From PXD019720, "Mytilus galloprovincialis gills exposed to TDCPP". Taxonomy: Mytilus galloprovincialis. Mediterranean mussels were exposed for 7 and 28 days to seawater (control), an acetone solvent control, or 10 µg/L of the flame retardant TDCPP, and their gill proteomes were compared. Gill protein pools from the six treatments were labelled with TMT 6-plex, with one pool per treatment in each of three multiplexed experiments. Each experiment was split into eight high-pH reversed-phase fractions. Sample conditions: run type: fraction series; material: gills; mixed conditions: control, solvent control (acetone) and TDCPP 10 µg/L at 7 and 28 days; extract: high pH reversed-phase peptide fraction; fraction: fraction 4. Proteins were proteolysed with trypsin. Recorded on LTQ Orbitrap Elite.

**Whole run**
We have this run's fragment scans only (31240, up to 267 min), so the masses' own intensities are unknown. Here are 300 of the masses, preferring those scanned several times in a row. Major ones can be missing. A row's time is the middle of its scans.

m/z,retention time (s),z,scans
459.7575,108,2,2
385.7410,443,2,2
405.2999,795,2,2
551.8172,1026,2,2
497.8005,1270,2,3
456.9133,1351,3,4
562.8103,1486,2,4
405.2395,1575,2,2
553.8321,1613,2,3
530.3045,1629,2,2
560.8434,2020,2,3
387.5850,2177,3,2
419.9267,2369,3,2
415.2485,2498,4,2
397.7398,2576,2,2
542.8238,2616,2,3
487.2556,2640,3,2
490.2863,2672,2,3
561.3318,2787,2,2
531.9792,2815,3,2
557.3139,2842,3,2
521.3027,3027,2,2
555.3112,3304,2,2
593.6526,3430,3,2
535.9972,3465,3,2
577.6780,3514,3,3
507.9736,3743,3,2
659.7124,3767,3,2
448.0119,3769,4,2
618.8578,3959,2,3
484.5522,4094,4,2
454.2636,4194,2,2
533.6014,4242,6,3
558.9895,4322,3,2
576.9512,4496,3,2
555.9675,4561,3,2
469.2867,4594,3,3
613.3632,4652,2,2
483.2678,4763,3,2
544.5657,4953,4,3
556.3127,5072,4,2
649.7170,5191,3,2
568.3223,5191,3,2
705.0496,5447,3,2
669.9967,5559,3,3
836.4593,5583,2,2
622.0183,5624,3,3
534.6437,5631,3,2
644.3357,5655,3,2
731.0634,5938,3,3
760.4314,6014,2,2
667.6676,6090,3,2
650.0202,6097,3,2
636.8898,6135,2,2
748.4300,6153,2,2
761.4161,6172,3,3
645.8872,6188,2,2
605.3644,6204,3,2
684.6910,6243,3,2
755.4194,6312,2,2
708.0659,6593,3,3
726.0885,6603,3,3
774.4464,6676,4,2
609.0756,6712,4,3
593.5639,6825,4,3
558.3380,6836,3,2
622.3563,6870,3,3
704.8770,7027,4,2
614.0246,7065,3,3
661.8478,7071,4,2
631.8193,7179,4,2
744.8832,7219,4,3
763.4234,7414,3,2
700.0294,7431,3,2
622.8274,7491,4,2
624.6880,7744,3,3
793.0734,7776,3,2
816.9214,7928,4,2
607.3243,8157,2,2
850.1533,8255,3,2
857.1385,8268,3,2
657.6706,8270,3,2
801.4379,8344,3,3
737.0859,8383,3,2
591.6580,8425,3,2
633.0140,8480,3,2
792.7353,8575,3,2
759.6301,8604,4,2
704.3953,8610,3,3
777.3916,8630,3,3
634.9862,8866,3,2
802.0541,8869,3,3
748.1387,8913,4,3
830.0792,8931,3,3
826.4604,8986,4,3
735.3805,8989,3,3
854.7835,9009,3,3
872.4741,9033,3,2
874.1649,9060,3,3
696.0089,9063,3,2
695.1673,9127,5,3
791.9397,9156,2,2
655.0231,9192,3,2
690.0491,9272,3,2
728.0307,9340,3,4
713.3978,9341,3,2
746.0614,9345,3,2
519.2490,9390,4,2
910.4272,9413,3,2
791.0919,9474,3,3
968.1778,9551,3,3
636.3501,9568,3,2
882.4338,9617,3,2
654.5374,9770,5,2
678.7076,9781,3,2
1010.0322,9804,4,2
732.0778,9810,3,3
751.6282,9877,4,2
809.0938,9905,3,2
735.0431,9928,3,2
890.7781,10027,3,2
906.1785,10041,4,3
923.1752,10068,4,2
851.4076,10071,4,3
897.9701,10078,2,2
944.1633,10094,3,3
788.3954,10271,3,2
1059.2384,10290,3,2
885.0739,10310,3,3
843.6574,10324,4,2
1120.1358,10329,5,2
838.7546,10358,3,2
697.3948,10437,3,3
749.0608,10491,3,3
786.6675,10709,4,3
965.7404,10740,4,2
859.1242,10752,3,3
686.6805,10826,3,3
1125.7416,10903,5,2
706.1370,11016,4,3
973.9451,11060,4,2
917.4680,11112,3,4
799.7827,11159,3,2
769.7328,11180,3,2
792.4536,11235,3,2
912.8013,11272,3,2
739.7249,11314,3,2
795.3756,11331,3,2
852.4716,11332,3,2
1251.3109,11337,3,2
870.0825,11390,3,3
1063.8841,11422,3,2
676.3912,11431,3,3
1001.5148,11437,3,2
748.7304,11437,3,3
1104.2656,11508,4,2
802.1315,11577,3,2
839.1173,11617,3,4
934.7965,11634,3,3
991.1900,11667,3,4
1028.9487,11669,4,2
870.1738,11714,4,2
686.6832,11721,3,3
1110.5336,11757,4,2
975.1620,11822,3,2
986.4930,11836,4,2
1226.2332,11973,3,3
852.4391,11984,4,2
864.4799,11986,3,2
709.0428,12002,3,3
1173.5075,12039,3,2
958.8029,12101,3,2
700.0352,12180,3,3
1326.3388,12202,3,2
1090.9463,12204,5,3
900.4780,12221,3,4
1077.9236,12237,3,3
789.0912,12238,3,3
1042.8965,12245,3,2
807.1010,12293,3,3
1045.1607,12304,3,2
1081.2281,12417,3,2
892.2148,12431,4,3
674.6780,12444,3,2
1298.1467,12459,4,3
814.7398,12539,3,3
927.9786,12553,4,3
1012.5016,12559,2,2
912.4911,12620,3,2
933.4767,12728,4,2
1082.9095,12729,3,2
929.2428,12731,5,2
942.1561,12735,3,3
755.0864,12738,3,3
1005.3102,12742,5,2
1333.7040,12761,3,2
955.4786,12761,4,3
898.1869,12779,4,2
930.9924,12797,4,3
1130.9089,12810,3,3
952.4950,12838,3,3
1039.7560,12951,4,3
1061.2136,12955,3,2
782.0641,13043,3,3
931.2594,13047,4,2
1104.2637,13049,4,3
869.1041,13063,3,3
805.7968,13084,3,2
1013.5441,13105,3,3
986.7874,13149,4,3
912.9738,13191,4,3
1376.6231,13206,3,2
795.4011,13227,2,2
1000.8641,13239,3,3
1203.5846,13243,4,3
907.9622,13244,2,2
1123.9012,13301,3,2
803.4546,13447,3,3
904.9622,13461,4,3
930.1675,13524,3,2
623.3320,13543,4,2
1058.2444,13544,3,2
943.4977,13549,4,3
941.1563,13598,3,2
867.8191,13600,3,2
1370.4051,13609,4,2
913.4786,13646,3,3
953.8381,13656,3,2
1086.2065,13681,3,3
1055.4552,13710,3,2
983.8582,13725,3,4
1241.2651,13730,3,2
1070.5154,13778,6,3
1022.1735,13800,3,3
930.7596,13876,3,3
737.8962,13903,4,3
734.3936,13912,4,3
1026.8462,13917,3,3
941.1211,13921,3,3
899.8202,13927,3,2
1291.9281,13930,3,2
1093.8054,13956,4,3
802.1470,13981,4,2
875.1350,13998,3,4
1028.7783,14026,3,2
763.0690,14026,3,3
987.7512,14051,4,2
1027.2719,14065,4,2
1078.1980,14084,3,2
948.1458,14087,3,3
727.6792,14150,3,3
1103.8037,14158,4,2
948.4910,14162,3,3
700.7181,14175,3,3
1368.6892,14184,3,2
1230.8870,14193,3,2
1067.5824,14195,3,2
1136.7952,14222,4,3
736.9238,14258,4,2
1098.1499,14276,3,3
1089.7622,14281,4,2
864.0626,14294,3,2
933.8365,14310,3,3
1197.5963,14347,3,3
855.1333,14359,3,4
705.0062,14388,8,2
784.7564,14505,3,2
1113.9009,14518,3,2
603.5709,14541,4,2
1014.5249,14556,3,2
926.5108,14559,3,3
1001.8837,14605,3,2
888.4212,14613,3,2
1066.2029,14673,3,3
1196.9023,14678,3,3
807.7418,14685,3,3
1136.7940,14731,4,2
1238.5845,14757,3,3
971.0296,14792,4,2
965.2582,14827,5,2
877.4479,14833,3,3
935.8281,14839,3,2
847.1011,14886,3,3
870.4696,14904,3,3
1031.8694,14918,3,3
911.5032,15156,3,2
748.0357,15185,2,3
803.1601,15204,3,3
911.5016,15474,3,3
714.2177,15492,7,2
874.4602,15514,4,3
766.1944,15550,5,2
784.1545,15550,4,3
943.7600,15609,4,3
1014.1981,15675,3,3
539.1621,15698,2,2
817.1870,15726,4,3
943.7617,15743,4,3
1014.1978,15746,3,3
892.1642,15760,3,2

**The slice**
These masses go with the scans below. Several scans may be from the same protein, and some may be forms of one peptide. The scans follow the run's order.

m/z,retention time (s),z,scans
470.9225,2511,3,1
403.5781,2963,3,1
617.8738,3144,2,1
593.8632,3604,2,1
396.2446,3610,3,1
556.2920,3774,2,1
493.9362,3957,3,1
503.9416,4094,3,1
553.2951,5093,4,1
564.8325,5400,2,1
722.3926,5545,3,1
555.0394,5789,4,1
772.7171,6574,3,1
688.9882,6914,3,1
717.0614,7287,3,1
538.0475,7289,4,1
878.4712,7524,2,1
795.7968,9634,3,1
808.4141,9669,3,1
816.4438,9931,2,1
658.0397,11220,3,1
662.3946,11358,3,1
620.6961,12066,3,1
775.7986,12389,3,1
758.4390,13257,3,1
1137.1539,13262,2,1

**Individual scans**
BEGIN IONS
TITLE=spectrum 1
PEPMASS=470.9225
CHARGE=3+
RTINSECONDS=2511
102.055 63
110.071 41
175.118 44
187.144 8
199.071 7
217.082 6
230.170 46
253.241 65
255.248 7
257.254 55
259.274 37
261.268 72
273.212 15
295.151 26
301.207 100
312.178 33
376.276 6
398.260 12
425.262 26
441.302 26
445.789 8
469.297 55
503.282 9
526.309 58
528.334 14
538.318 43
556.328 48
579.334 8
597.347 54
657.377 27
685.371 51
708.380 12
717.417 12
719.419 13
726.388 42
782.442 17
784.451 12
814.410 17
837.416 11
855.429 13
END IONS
Best candidate: [+229.1629]-APASEEATIHR
Conf.: 0.99
From: Small ribosomal subunit protein uS10 (MGAL_10B003180, A0A8B6BRL7)
Fragment matches:
m/z 301.207: b1
m/z 102.055: E immonium
m/z 526.309: y4
m/z 469.297: b3
m/z 597.347: y5
m/z 685.371: b5
m/z 556.328: b4
m/z 230.170: whole tag
m/z 175.118: y1
m/z 538.318: b4-18
m/z 726.388: y6
m/z 110.071: H immonium
m/z 312.178: y2
m/z 657.377: a5
m/z 295.151: y2-17
m/z 425.262: y3
m/z 441.302: a3
m/z 814.410: b6
m/z 273.212: a1
m/z 528.334: a4
m/z 855.429: y7
m/z 708.380: y6-18
m/z 398.260: b2
m/z 837.416: y7-18
m/z 579.334: y5-18
m/z 199.071: internal SE-18
m/z 217.082: internal SE

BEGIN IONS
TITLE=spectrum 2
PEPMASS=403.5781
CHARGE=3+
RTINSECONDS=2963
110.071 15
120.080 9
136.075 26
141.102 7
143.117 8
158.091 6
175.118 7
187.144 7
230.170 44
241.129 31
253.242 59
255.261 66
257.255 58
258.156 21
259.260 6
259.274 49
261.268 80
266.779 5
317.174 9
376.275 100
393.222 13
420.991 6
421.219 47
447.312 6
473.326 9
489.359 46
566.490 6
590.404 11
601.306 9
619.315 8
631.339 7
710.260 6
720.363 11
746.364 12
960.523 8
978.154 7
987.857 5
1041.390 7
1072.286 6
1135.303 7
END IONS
Best candidate: TRYPTTLK[+229.1629]
Conf.: 0.99
From: Tektin (MGAL_10B089700, A0A8B6FPY5)
Fragment matches:
m/z 376.275: y1
m/z 421.219: b3
m/z 489.359: y2
m/z 230.170: whole tag
m/z 241.129: b2-17
m/z 136.075: Y immonium
m/z 258.156: b2
m/z 393.222: a3
m/z 720.363: b6
m/z 590.404: y3
m/z 601.306: b5-18
m/z 619.315: b5

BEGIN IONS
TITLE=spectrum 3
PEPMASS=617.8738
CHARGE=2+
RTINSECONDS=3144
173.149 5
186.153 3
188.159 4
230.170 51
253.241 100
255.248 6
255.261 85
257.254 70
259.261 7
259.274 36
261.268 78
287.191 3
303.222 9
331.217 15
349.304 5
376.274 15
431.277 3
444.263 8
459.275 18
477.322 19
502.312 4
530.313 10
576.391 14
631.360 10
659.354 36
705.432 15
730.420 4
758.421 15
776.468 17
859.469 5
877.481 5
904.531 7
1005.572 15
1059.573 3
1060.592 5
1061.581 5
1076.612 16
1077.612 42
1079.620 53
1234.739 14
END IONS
Best candidate: [+229.1629]-TQAEVTK[+229.1629]
Conf.: 0.99
From: Tektin (MGAL_10B089700, A0A8B6FPY5)
Fragment matches:
m/z 230.170: whole tag
m/z 659.354: b4
m/z 477.322: y2
m/z 459.275: b2
m/z 776.468: y5
m/z 758.421: b5
m/z 705.432: y4
m/z 376.274: y1
m/z 331.217: b1
m/z 576.391: y3
m/z 1234.739: precursor
m/z 631.360: a4
m/z 530.313: b3
m/z 303.222: a1
m/z 904.531: y6
m/z 859.469: b6
m/z 502.312: a3
m/z 431.277: a2

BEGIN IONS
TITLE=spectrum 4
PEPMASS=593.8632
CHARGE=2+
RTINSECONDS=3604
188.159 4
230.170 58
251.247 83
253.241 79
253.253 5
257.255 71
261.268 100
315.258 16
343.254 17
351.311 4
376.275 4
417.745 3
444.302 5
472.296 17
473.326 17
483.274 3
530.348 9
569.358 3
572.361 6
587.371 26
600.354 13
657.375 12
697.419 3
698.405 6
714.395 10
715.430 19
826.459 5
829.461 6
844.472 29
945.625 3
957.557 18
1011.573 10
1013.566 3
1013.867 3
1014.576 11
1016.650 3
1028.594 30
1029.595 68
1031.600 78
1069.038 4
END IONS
Best candidate: [+229.1629]-IEQGGPK[+229.1629]
Conf.: 0.99
From: KH domain-containing, RNA-binding, signal transduction-associated protein 2 (MGAL_10B024109, A0A8B6BSC1)
Fragment matches:
m/z 230.170: whole tag
m/z 844.472: y6
m/z 587.371: y4
m/z 715.430: y5
m/z 472.296: b2
m/z 343.254: b1
m/z 473.326: y2
m/z 315.258: a1
m/z 600.354: b3
m/z 657.375: b4
m/z 714.395: b5
m/z 530.348: y3
m/z 572.361: a3
m/z 698.405: y5-17
m/z 826.459: y6-18
m/z 444.302: a2
m/z 376.275: y1
m/z 569.358: y4-18

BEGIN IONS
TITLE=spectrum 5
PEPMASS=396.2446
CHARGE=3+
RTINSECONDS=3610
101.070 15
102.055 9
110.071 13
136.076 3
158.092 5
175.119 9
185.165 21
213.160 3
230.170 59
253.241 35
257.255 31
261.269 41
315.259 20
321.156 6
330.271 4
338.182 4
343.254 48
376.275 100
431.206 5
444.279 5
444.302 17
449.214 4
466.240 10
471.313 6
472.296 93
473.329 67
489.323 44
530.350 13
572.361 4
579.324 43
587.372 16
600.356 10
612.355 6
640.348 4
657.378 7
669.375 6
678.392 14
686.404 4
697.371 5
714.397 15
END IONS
Same neutral mass as scan 4, in a different charge state and at about the same time. Recurring here: scan 4's b2, b3, b4, b5, y1, y2, y3 and y4.
Best candidate: [+229.1629]-IEQGGPK[+229.1629]
Conf.: 0.99
From: KH domain-containing, RNA-binding, signal transduction-associated protein 2 (MGAL_10B024109, A0A8B6BSC1)
Fragment matches:
m/z 376.275: y1
m/z 472.296: b2
m/z 473.329: y2
m/z 230.170: whole tag
m/z 343.254: b1
m/z 315.259: a1
m/z 444.302: a2
m/z 587.372: y4
m/z 714.397: b5
m/z 101.070: Q immonium
m/z 530.350: y3
m/z 600.356: b3
m/z 102.055: E immonium
m/z 657.378: b4
m/z 697.371: b5-17
m/z 686.404: a5
m/z 572.361: a3
m/z 640.348: b4-17

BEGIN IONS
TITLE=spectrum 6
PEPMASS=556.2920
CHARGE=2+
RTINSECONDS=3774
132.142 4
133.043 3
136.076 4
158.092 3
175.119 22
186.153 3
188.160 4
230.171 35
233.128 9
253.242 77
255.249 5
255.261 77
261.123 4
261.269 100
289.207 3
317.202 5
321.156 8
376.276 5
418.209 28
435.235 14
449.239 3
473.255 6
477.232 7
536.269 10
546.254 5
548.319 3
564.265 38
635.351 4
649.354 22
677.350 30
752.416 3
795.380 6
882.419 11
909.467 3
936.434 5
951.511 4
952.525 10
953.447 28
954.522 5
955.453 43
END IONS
Best candidate: [+229.1629]-SC[+57.0215]SIPYR
Conf.: 0.99
From: Uncharacterized protein (MGAL_10B081295, A0A8B6ET74)
Fragment matches:
m/z 564.265: b3
m/z 230.171: whole tag
m/z 677.350: b4
m/z 418.209: y3-17
m/z 175.119: y1
m/z 649.354: a4
m/z 435.235: y3
m/z 536.269: a3
m/z 321.156: y2-17
m/z 477.232: b2
m/z 795.380: y6
m/z 546.254: b3-18
m/z 317.202: b1
m/z 635.351: y5
m/z 136.076: Y immonium
m/z 158.092: y1-17
m/z 449.239: a2
m/z 133.043: C(cam) immonium
m/z 289.207: a1
m/z 548.319: y4

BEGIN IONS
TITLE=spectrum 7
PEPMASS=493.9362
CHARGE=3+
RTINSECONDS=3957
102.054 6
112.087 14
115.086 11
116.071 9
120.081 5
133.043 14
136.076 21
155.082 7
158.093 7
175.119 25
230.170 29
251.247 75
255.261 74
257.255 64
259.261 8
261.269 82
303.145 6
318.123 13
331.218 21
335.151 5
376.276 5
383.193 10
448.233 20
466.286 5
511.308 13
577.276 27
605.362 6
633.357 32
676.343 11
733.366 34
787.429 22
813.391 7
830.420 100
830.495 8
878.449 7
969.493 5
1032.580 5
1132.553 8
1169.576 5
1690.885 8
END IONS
Best candidate: [+229.1629]-TYRPGVELC[+57.0215]R
Conf.: 0.99
From: Tektin (MGAL_10B089700, A0A8B6FPY5)
Fragment matches:
m/z 830.420: y7
m/z 733.366: y6
m/z 633.357: b3-17
m/z 230.170: whole tag
m/z 577.276: y4
m/z 175.119: y1
m/z 787.429: b5-17
m/z 136.076: Y immonium
m/z 331.218: b1
m/z 448.233: y3
m/z 112.087: R-17 immonium
m/z 133.043: C(cam) immonium
m/z 318.123: y2-17
m/z 676.343: y5
m/z 383.193: internal PGVE
m/z 1132.553: y9-17
m/z 813.391: y7-17
m/z 158.093: y1-17
m/z 155.082: internal PG
m/z 102.054: E immonium
m/z 969.493: y8-17
m/z 466.286: a2
m/z 335.151: y2

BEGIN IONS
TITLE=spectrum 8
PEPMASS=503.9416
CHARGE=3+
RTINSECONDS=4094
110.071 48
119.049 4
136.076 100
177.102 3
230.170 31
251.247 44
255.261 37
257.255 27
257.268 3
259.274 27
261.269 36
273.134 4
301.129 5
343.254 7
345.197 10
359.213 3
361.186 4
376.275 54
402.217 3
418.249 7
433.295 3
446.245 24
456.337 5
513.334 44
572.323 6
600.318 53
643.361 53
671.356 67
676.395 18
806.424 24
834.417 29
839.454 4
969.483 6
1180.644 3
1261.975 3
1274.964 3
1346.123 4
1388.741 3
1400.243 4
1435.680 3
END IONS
Best candidate: [+229.1629]-DTPGAYYHK[+229.1629]
Conf.: 0.99
From: Uncharacterized protein (MGAL_10B070356, A0A8B6F9E0)
Fragment matches:
m/z 136.076: Y immonium
m/z 671.356: b5
m/z 376.275: y1
m/z 600.318: b4
m/z 643.361: a5
m/z 110.071: H immonium
m/z 513.334: y2
m/z 230.170: whole tag
m/z 834.417: b6
m/z 446.245: b2
m/z 806.424: a6
m/z 676.395: y3
m/z 345.197: b1
m/z 418.249: a2
m/z 572.323: a4
m/z 301.129: internal YH
m/z 273.134: internal YH-28
m/z 839.454: y4

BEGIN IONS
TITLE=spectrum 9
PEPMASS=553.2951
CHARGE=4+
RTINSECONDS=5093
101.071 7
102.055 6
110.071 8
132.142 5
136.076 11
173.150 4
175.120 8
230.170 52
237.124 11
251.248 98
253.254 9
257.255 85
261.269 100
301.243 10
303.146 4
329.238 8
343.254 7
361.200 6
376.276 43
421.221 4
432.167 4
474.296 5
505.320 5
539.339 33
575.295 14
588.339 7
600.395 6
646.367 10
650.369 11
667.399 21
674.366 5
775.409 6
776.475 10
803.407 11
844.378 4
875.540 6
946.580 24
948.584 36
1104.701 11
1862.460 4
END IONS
Best candidate: TYRPGVELC[+57.0215]RDPVQYK[+229.1629]
Conf.: 0.90
From: Tektin (MGAL_10B089700, A0A8B6FPY5)
Fragment matches:
m/z 230.170: whole tag
m/z 376.276: y1
m/z 539.339: y2
m/z 667.399: y3
m/z 575.295: b5
m/z 136.076: Y immonium
m/z 650.369: y3-17
m/z 237.124: a2
m/z 803.407: b7
m/z 646.367: a6
m/z 101.071: Q immonium
m/z 775.409: a7
m/z 102.055: E immonium
m/z 674.366: b6
m/z 421.221: b3
m/z 432.167: internal C[+57.0215]RD

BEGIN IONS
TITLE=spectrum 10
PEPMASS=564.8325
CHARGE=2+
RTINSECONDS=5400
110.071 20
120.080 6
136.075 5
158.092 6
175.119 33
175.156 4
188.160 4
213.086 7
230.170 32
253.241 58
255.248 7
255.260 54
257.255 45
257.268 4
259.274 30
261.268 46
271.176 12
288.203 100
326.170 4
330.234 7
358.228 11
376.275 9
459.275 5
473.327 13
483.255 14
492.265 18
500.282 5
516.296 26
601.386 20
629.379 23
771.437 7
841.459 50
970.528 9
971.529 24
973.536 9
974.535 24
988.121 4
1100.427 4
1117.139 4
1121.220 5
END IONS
Best candidate: [+229.1629]-QTGIPDLR
Conf.: 0.99
From: Uncharacterized protein (MGAL_10B070356, A0A8B6F9E0)
Fragment matches:
m/z 288.203: y2
m/z 841.459: b6
m/z 175.119: y1
m/z 230.170: whole tag
m/z 516.296: b3
m/z 629.379: b4
m/z 601.386: a4
m/z 483.255: y4-17
m/z 271.176: y2-17
m/z 358.228: b1
m/z 330.234: a1
m/z 771.437: y7
m/z 158.092: y1-17
m/z 500.282: y4
m/z 459.275: b2
m/z 326.170: internal IPD

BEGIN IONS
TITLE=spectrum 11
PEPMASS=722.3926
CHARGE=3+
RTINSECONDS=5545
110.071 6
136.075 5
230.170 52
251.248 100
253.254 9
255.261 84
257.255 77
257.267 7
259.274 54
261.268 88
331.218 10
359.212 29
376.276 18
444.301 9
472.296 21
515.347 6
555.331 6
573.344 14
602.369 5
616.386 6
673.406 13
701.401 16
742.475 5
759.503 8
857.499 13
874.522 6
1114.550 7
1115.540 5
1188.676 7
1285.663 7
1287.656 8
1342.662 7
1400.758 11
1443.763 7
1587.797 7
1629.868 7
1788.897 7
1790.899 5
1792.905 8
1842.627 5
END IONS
Best candidate: [+229.1629]-EITQM[+15.9949]ESNIDNLRK[+229.1629]
Conf.: 0.99
From: Tektin (MGAL_10B089700, A0A8B6FPY5)
Fragment matches:
m/z 230.170: whole tag
m/z 359.212: b1
m/z 472.296: b2
m/z 376.276: y1
m/z 701.401: b4
m/z 573.344: b3
m/z 673.406: a4
m/z 857.499: y5-17
m/z 1400.758: y10-64
m/z 331.218: a1
m/z 444.301: a2
m/z 759.503: y4
m/z 1114.550: b8-64
m/z 1629.868: y12-64
m/z 1342.662: b10-64
m/z 515.347: y2-17
m/z 874.522: y5
m/z 555.331: b3-18
m/z 742.475: y4-17

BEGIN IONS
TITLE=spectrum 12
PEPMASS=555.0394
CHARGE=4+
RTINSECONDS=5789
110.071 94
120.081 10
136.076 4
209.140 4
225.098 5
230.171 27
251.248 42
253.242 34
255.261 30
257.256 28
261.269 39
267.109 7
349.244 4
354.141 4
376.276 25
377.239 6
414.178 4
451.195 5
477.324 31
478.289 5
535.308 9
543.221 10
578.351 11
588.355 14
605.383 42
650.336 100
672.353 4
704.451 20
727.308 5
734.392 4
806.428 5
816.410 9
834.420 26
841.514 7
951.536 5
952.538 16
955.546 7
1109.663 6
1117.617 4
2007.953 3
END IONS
Best candidate: [+229.1629]-FTGDPSHEFEHVQTK[+229.1629]
Conf.: 0.99
From: Radial spoke head protein 9 homolog (MGAL_10B012726, A0A8B6GLW0)
Fragment matches:
m/z 650.336: b4
m/z 110.071: H immonium
m/z 605.383: y3
m/z 477.324: y2
m/z 230.171: whole tag
m/z 834.420: b6
m/z 376.276: y1
m/z 704.451: y4
m/z 952.538: y6-18
m/z 588.355: y3-17
m/z 120.081: F immonium
m/z 543.221: internal HEFE
m/z 535.308: b3
m/z 816.410: b6-18
m/z 841.514: y5
m/z 267.109: internal HE
m/z 377.239: b1
m/z 806.428: a6
m/z 451.195: internal PSHE
m/z 225.098: internal SH
m/z 727.308: internal PSHEFE
m/z 478.289: b2
m/z 414.178: internal HEF
m/z 1117.617: y7
m/z 349.244: a1
m/z 354.141: internal SHE

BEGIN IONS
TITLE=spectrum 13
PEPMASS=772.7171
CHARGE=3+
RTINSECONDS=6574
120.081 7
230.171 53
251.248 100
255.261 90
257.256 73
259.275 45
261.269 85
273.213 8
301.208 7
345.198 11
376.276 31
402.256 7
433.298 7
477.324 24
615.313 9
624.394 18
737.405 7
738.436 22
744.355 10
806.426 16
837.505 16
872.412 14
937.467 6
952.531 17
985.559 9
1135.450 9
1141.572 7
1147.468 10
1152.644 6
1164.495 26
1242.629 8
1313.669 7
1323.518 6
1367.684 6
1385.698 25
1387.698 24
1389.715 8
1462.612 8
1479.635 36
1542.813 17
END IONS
Best candidate: [+229.1629]-DMREQC[+57.0215]DTVDVNFTK[+229.1629]
Conf.: 0.99
From: Tektin (MGAL_10B089700, A0A8B6FPY5)
Fragment matches:
m/z 230.171: whole tag
m/z 1479.635: b10
m/z 376.276: y1
m/z 1164.495: b7
m/z 477.324: y2
m/z 738.436: y4
m/z 624.394: y3
m/z 952.531: y6
m/z 837.505: y5
m/z 872.412: b5-17
m/z 345.198: b1
m/z 1147.468: b7-17
m/z 744.355: b4-17
m/z 615.313: b3-17
m/z 1462.612: b10-17
m/z 120.081: F immonium
m/z 1152.644: y8

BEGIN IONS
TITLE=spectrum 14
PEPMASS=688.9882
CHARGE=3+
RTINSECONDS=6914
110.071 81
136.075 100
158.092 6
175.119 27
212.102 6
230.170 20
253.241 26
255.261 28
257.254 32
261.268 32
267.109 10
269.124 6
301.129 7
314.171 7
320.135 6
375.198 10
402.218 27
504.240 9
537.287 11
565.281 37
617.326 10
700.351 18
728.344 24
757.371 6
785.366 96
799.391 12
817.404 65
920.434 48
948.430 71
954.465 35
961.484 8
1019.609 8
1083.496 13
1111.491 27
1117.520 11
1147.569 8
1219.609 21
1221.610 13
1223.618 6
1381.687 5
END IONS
Best candidate: [+229.1629]-GDYYGYYHEAIEAER
Conf.: 0.99
From: Uncharacterized protein (MGAL_10B070356, A0A8B6F9E0)
Fragment matches:
m/z 136.075: Y immonium
m/z 785.366: b5
m/z 110.071: H immonium
m/z 948.430: b6
m/z 817.404: y7
m/z 920.434: a6
m/z 565.281: b3
m/z 954.465: y8
m/z 402.218: b2
m/z 1111.491: b7
m/z 175.119: y1
m/z 728.344: b4
m/z 230.170: whole tag
m/z 700.351: a4
m/z 1083.496: a7
m/z 799.391: y7-18
m/z 537.287: a3
m/z 1117.520: y9
m/z 617.326: y5
m/z 267.109: internal HE
m/z 375.198: y3
m/z 504.240: y4
m/z 314.171: internal EAI
m/z 301.129: internal YH
m/z 158.092: y1-17
m/z 757.371: a5

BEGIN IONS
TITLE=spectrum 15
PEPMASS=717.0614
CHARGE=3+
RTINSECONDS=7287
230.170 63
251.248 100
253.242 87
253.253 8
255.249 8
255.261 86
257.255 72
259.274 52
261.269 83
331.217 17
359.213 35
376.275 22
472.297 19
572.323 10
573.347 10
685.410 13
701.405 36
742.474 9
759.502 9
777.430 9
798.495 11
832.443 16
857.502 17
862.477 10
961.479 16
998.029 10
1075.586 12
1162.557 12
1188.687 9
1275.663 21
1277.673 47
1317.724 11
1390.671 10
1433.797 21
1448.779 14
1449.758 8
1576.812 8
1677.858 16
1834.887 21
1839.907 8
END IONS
Against scan 11, this peptide measures about 15.99 Da lighter. Shared peaks include scan 11's b1, b2, b3, b4, y1 and y4.
Best candidate: [+229.1629]-EITQMESNIDNLRK[+229.1629]
Conf.: 0.99
From: Tektin (MGAL_10B089700, A0A8B6FPY5)
Fragment matches:
m/z 230.170: whole tag
m/z 701.405: b4
m/z 359.213: b1
m/z 376.275: y1
m/z 1275.663: b9
m/z 472.297: b2
m/z 857.502: y5-17
m/z 331.217: a1
m/z 1677.858: y12
m/z 832.443: b5
m/z 961.479: b6
m/z 1448.779: y10
m/z 1162.557: b8
m/z 1317.724: y9
m/z 1390.671: b10
m/z 573.347: b3
m/z 1188.687: y8
m/z 742.474: y4-17
m/z 759.502: y4
m/z 1576.812: y11

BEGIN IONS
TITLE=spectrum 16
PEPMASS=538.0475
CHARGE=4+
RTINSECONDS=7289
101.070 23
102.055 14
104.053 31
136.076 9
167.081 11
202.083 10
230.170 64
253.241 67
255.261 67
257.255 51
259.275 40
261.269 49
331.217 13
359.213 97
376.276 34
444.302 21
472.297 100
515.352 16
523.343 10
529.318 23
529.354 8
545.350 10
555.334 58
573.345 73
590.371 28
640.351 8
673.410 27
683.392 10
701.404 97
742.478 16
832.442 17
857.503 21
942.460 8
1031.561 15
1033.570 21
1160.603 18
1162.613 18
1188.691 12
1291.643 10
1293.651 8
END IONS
Same neutral mass as scan 15, in a different charge state and at about the same time. Shared peaks include scan 15's b1, b2, b3, b4, b5, y1 and y8.
Best candidate: [+229.1629]-EITQMESNIDNLRK[+229.1629]
Conf.: 0.99
From: Tektin (MGAL_10B089700, A0A8B6FPY5)
Fragment matches:
m/z 472.297: b2
m/z 701.404: b4
m/z 359.213: b1
m/z 573.345: b3
m/z 230.170: whole tag
m/z 555.334: b3-18
m/z 376.276: y1
m/z 104.053: M immonium
m/z 673.410: a4
m/z 101.070: Q immonium
m/z 857.503: y5-17
m/z 444.302: a2
m/z 832.442: b5
m/z 742.478: y4-17
m/z 515.352: y2-17
m/z 102.055: E immonium
m/z 331.217: a1
m/z 1188.691: y8
m/z 683.392: b4-18
m/z 545.350: a3
m/z 202.083: internal SN

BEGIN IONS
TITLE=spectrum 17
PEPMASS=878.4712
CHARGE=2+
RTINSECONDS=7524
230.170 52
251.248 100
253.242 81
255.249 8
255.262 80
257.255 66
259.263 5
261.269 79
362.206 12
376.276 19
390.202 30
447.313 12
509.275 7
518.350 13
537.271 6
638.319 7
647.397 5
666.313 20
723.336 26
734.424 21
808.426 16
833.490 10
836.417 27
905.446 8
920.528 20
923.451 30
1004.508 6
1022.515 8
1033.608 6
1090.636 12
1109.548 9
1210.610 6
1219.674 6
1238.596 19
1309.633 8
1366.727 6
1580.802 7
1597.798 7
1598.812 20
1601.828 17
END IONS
Best candidate: [+229.1629]-C[+57.0215]FEGLSVSEAAK[+229.1629]
Conf.: 0.99
From: Radial spoke head protein 9 homolog (MGAL_10B012726, A0A8B6GLW0)
Fragment matches:
m/z 230.170: whole tag
m/z 923.451: b6
m/z 390.202: b1
m/z 836.417: b5
m/z 723.336: b4
m/z 734.424: y5
m/z 666.313: b3
m/z 920.528: y7
m/z 376.276: y1
m/z 1238.596: b9
m/z 808.426: a5
m/z 518.350: y3
m/z 362.206: a1
m/z 1090.636: y9
m/z 447.313: y2
m/z 833.490: y6
m/z 1109.548: b8
m/z 905.446: b6-18
m/z 1309.633: b10
m/z 1022.515: b7
m/z 509.275: a2
m/z 638.319: a3
m/z 1366.727: y11
m/z 1033.608: y8
m/z 1004.508: b7-18
m/z 1219.674: y10
m/z 537.271: b2
m/z 647.397: y4

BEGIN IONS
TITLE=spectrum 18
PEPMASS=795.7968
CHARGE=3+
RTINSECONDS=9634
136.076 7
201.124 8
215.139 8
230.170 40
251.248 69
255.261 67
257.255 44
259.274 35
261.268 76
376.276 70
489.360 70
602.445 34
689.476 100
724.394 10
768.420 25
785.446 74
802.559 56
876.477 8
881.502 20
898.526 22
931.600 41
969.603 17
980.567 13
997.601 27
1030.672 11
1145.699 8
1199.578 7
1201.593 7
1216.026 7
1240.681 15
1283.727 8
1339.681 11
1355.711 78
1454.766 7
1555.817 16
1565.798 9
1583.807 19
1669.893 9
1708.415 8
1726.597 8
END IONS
Best candidate: [+229.1629]-RQGVDLVQDDVELSLLK[+229.1629]
Conf.: 0.99
From: Tektin (MGAL_10B089700, A0A8B6FPY5)
Fragment matches:
m/z 689.476: y4
m/z 1355.711: b10
m/z 785.446: b5
m/z 489.360: y2
m/z 376.276: y1
m/z 802.559: y5
m/z 931.600: y6
m/z 230.170: whole tag
m/z 602.445: y3
m/z 997.601: b7
m/z 768.420: b5-17
m/z 898.526: b6
m/z 881.502: b6-17
m/z 969.603: a7
m/z 1240.681: b9
m/z 980.567: b7-17
m/z 1030.672: y7
m/z 1565.798: b12-18
m/z 1145.699: y8
m/z 201.124: internal LS
m/z 1454.766: b11

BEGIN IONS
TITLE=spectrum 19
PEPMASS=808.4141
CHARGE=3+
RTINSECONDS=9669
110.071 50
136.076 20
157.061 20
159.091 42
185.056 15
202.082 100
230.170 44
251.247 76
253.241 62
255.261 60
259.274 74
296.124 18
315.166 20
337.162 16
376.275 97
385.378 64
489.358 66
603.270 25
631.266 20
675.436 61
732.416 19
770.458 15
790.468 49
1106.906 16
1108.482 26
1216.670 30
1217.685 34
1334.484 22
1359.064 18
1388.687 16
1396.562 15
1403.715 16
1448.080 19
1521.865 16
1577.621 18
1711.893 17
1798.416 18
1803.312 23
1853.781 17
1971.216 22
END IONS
Best candidate: SNIYMGAAHYVPSEIDWIK[+229.1629]
Conf.: 0.90
From: Uncharacterized protein (MGAL_10B070356, A0A8B6F9E0)
Fragment matches:
m/z 202.082: b2
m/z 376.275: y1
m/z 489.358: y2
m/z 675.436: y3
m/z 110.071: H immonium
m/z 790.468: y4
m/z 230.170: whole tag
m/z 159.091: W immonium
m/z 1216.670: y8
m/z 1108.482: b10
m/z 136.076: Y immonium
m/z 315.166: b3
m/z 337.162: internal GAAH
m/z 185.056: b2-17

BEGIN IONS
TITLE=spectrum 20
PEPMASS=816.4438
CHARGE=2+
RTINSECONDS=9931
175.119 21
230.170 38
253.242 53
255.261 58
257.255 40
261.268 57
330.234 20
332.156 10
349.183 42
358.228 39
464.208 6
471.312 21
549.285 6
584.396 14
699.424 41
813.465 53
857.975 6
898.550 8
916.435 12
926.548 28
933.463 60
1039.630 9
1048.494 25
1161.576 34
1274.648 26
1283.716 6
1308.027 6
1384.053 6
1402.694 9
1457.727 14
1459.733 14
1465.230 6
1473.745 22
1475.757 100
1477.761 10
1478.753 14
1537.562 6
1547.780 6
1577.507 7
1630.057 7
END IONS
Best candidate: [+229.1629]-QLIDNILEDSSR
Conf.: 0.99
From: Tektin (MGAL_10B089700, A0A8B6FPY5)
Fragment matches:
m/z 933.463: y8
m/z 813.465: b5
m/z 349.183: y3
m/z 699.424: b4
m/z 358.228: b1
m/z 230.170: whole tag
m/z 1161.576: y10
m/z 926.548: b6
m/z 1274.648: y11
m/z 1048.494: y9
m/z 175.119: y1
m/z 471.312: b2
m/z 330.234: a1
m/z 584.396: b3
m/z 916.435: y8-17
m/z 332.156: y3-17
m/z 1039.630: b7
m/z 898.550: a6
m/z 464.208: y4
m/z 1283.716: b9

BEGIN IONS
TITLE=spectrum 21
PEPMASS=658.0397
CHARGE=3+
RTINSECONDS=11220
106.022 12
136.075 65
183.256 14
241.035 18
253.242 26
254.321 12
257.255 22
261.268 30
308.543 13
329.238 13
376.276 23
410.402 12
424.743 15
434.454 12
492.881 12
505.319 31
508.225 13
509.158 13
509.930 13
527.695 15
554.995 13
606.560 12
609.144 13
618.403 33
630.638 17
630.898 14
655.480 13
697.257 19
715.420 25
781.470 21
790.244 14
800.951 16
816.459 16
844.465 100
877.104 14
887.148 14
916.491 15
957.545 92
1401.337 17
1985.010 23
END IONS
Best candidate: [+229.1629]-VLGTDELYAYIEK[+229.1629]
Conf.: 0.99
From: non-specific serine/threonine protein kinase (MGAL_10B043478, A0A8B6G6Y8)
Fragment matches:
m/z 844.465: b6
m/z 957.545: b7
m/z 136.075: Y immonium
m/z 618.403: y3
m/z 505.319: y2
m/z 715.420: b5
m/z 376.276: y1
m/z 781.470: y4
m/z 329.238: b1

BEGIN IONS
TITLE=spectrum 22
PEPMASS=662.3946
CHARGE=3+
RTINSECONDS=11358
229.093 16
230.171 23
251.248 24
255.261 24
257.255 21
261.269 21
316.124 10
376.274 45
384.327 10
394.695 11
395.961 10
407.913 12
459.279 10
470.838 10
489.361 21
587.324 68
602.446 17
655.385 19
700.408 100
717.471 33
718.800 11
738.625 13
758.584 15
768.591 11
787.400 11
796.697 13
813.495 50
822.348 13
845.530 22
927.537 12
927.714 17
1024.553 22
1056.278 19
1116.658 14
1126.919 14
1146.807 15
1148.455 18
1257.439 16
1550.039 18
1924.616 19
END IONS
Best candidate: [+229.1629]-EVEIINNVQDLLK[+229.1629]
Conf.: 0.99
From: Tektin (MGAL_10B089700, A0A8B6FPY5)
Fragment matches:
m/z 700.408: b4
m/z 587.324: b3
m/z 813.495: b5
m/z 376.274: y1
m/z 717.471: y4
m/z 230.171: whole tag
m/z 845.530: y5
m/z 1024.553: b7-17
m/z 489.361: y2
m/z 602.446: y3
m/z 229.093: internal NN
m/z 927.537: b6

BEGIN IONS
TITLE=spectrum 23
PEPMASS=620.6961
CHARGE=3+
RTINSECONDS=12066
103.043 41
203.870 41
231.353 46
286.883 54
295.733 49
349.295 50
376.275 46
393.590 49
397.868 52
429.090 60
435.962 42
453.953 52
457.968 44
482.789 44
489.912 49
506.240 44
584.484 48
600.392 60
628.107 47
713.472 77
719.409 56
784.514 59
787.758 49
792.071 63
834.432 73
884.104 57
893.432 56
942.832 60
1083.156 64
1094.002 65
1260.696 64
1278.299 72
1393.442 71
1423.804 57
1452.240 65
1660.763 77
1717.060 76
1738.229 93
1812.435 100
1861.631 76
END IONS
Best candidate: [+229.1629]-LASVIAEIDEDVK[+229.1629]
Conf.: 0.85
From: Radial spoke head protein 9 homolog (MGAL_10B012726, A0A8B6GLW0)
Fragment matches:
m/z 713.472: b5
m/z 834.432: y5
m/z 1260.696: y9
m/z 600.392: b4
m/z 784.514: b6
m/z 719.409: y4
m/z 376.275: y1

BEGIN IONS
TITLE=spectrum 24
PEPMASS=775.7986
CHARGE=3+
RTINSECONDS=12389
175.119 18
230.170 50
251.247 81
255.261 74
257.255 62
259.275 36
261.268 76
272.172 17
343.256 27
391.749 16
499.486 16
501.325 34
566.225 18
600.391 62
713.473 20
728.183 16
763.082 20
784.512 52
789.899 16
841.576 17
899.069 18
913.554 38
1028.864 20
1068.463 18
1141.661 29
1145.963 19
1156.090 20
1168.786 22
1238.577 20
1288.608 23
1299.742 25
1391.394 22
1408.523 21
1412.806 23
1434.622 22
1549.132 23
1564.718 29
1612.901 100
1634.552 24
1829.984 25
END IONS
Against scan 23, this peptide measures about 465.31 Da heavier. Shared peaks include that scan's b4, b5 and b6. Shifted by that mass: scan 23's y1 to 841.576 (y5 here), y5 to 1299.742 (y9 here).
Best candidate: [+229.1629]-LASVIAEIDEDVK[+229.1629]IVPR
Conf.: 0.99
From: Radial spoke head protein 9 homolog (MGAL_10B012726, A0A8B6GLW0)
Fragment matches:
m/z 1612.901: y12
m/z 600.391: b4
m/z 784.512: b6
m/z 230.170: whole tag
m/z 913.554: b7
m/z 501.325: b3
m/z 1141.661: b9
m/z 343.256: b1
m/z 1299.742: y9
m/z 1412.806: y10
m/z 713.473: b5
m/z 175.119: y1
m/z 272.172: y2
m/z 841.576: y5

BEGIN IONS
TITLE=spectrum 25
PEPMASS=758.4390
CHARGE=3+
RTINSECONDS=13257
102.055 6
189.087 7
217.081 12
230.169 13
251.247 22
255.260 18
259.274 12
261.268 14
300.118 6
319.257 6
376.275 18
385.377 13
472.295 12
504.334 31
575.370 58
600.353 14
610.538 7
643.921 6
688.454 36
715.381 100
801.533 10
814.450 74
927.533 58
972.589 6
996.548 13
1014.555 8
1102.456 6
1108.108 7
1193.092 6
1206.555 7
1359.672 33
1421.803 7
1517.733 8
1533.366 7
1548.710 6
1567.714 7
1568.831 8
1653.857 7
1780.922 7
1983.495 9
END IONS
Best candidate: [+229.1629]-EIQDVISETDLLLAQK[+229.1629]
Conf.: 0.99
From: Tektin (MGAL_10B089700, A0A8B6FPY5)
Fragment matches:
m/z 715.381: b4
m/z 814.450: b5
m/z 575.370: y3
m/z 927.533: b6
m/z 688.454: y4
m/z 1359.672: b10
m/z 504.334: y2
m/z 376.275: y1
m/z 600.353: b3
m/z 996.548: b7-18
m/z 230.169: whole tag
m/z 217.081: internal SE
m/z 472.295: b2
m/z 801.533: y5
m/z 1568.831: b12-17
m/z 1014.555: b7
m/z 189.087: internal SE-28
m/z 102.055: E immonium

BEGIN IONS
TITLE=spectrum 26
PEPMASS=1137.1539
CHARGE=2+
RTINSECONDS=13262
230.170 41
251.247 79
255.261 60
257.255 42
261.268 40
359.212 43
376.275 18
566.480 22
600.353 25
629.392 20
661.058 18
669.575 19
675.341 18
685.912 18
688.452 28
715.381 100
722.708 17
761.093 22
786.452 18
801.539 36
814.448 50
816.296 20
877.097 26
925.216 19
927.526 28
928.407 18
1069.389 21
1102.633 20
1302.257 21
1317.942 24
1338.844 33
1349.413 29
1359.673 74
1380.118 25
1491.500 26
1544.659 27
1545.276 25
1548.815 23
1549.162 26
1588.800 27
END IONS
Same neutral mass as scan 25, at another charge and at about the same time. The peaks in common include that scan's b3, b4, b5, b6, b10, y1, y4 and y5.
Best candidate: [+229.1629]-EIQDVISETDLLLAQK[+229.1629]
Conf.: 0.99
From: Tektin (MGAL_10B089700, A0A8B6FPY5)
Fragment matches:
m/z 715.381: b4
m/z 1359.673: b10
m/z 814.448: b5
m/z 359.212: b1
m/z 230.170: whole tag
m/z 801.539: y5
m/z 927.526: b6
m/z 688.452: y4
m/z 600.353: b3
m/z 786.452: a5
m/z 376.275: y1

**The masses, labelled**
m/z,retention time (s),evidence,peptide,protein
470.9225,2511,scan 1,[+229.1629]-APASEEATIHR,Small ribosomal subunit protein uS10 (A0A8B6BRL7)
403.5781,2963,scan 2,TRYPTTLK[+229.1629],Tektin (A0A8B6FPY5)
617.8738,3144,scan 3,[+229.1629]-TQAEVTK[+229.1629],Tektin (A0A8B6FPY5)
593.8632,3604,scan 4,[+229.1629]-IEQGGPK[+229.1629],"KH domain-containing, RNA-binding, signal transduction-associated protein 2 (A0A8B6BSC1)"
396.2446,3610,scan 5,[+229.1629]-IEQGGPK[+229.1629],"KH domain-containing, RNA-binding, signal transduction-associated protein 2 (A0A8B6BSC1)"
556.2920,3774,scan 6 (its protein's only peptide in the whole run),[+229.1629]-SC[+57.0215]SIPYR,Uncharacterized protein (A0A8B6ET74) (rests on one peptide)
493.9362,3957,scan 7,[+229.1629]-TYRPGVELC[+57.0215]R,Tektin (A0A8B6FPY5)
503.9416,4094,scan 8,[+229.1629]-DTPGAYYHK[+229.1629],Uncharacterized protein (A0A8B6F9E0)
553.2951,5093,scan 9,TYRPGVELC[+57.0215]RDPVQYK[+229.1629],Tektin (A0A8B6FPY5)
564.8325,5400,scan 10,[+229.1629]-QTGIPDLR,Uncharacterized protein (A0A8B6F9E0)
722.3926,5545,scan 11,[+229.1629]-EITQM[+15.9949]ESNIDNLRK[+229.1629],Tektin (A0A8B6FPY5)
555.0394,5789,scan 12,[+229.1629]-FTGDPSHEFEHVQTK[+229.1629],Radial spoke head protein 9 homolog (A0A8B6GLW0)
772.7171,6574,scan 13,[+229.1629]-DMREQC[+57.0215]DTVDVNFTK[+229.1629],Tektin (A0A8B6FPY5)
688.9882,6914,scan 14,[+229.1629]-GDYYGYYHEAIEAER,Uncharacterized protein (A0A8B6F9E0)
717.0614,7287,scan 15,[+229.1629]-EITQMESNIDNLRK[+229.1629],Tektin (A0A8B6FPY5)
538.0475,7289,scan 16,[+229.1629]-EITQMESNIDNLRK[+229.1629],Tektin (A0A8B6FPY5)
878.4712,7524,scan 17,[+229.1629]-C[+57.0215]FEGLSVSEAAK[+229.1629],Radial spoke head protein 9 homolog (A0A8B6GLW0)
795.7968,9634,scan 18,[+229.1629]-RQGVDLVQDDVELSLLK[+229.1629],Tektin (A0A8B6FPY5)
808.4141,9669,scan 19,SNIYMGAAHYVPSEIDWIK[+229.1629],Uncharacterized protein (A0A8B6F9E0)
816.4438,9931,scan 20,[+229.1629]-QLIDNILEDSSR,Tektin (A0A8B6FPY5)
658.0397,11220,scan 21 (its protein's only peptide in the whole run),[+229.1629]-VLGTDELYAYIEK[+229.1629],non-specific serine/threonine protein kinase (A0A8B6G6Y8) (rests on one peptide)
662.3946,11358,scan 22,[+229.1629]-EVEIINNVQDLLK[+229.1629],Tektin (A0A8B6FPY5)
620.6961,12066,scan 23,[+229.1629]-LASVIAEIDEDVK[+229.1629],Radial spoke head protein 9 homolog (A0A8B6GLW0)
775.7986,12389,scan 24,[+229.1629]-LASVIAEIDEDVK[+229.1629]IVPR,Radial spoke head protein 9 homolog (A0A8B6GLW0)
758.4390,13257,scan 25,[+229.1629]-EIQDVISETDLLLAQK[+229.1629],Tektin (A0A8B6FPY5)
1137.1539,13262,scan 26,[+229.1629]-EIQDVISETDLLLAQK[+229.1629],Tektin (A0A8B6FPY5)

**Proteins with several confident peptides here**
- Scans 2, 3, 7, 9, 11, 13, 15, 16, 18, 20, 22, 25 and 26: 10 peptides of Tektin (MGAL_10B089700, A0A8B6FPY5). These scans cover residues 97-103, 122-137, 164-193, 282-308, 330-343, 363-378 and 437-444 of its 449 residues.
- Scans 8, 10, 14 and 19: 4 peptides of Uncharacterized protein (MGAL_10B070356, A0A8B6F9E0). These scans cover residues 63-81, 113-121, 127-134 and 170-184 of its 205 residues.
- Scans 12, 17, 23 and 24: 4 peptides of Radial spoke head protein 9 homolog (MGAL_10B012726, A0A8B6GLW0). These scans cover residues 145-159, 182-198 and 214-225 of its 318 residues.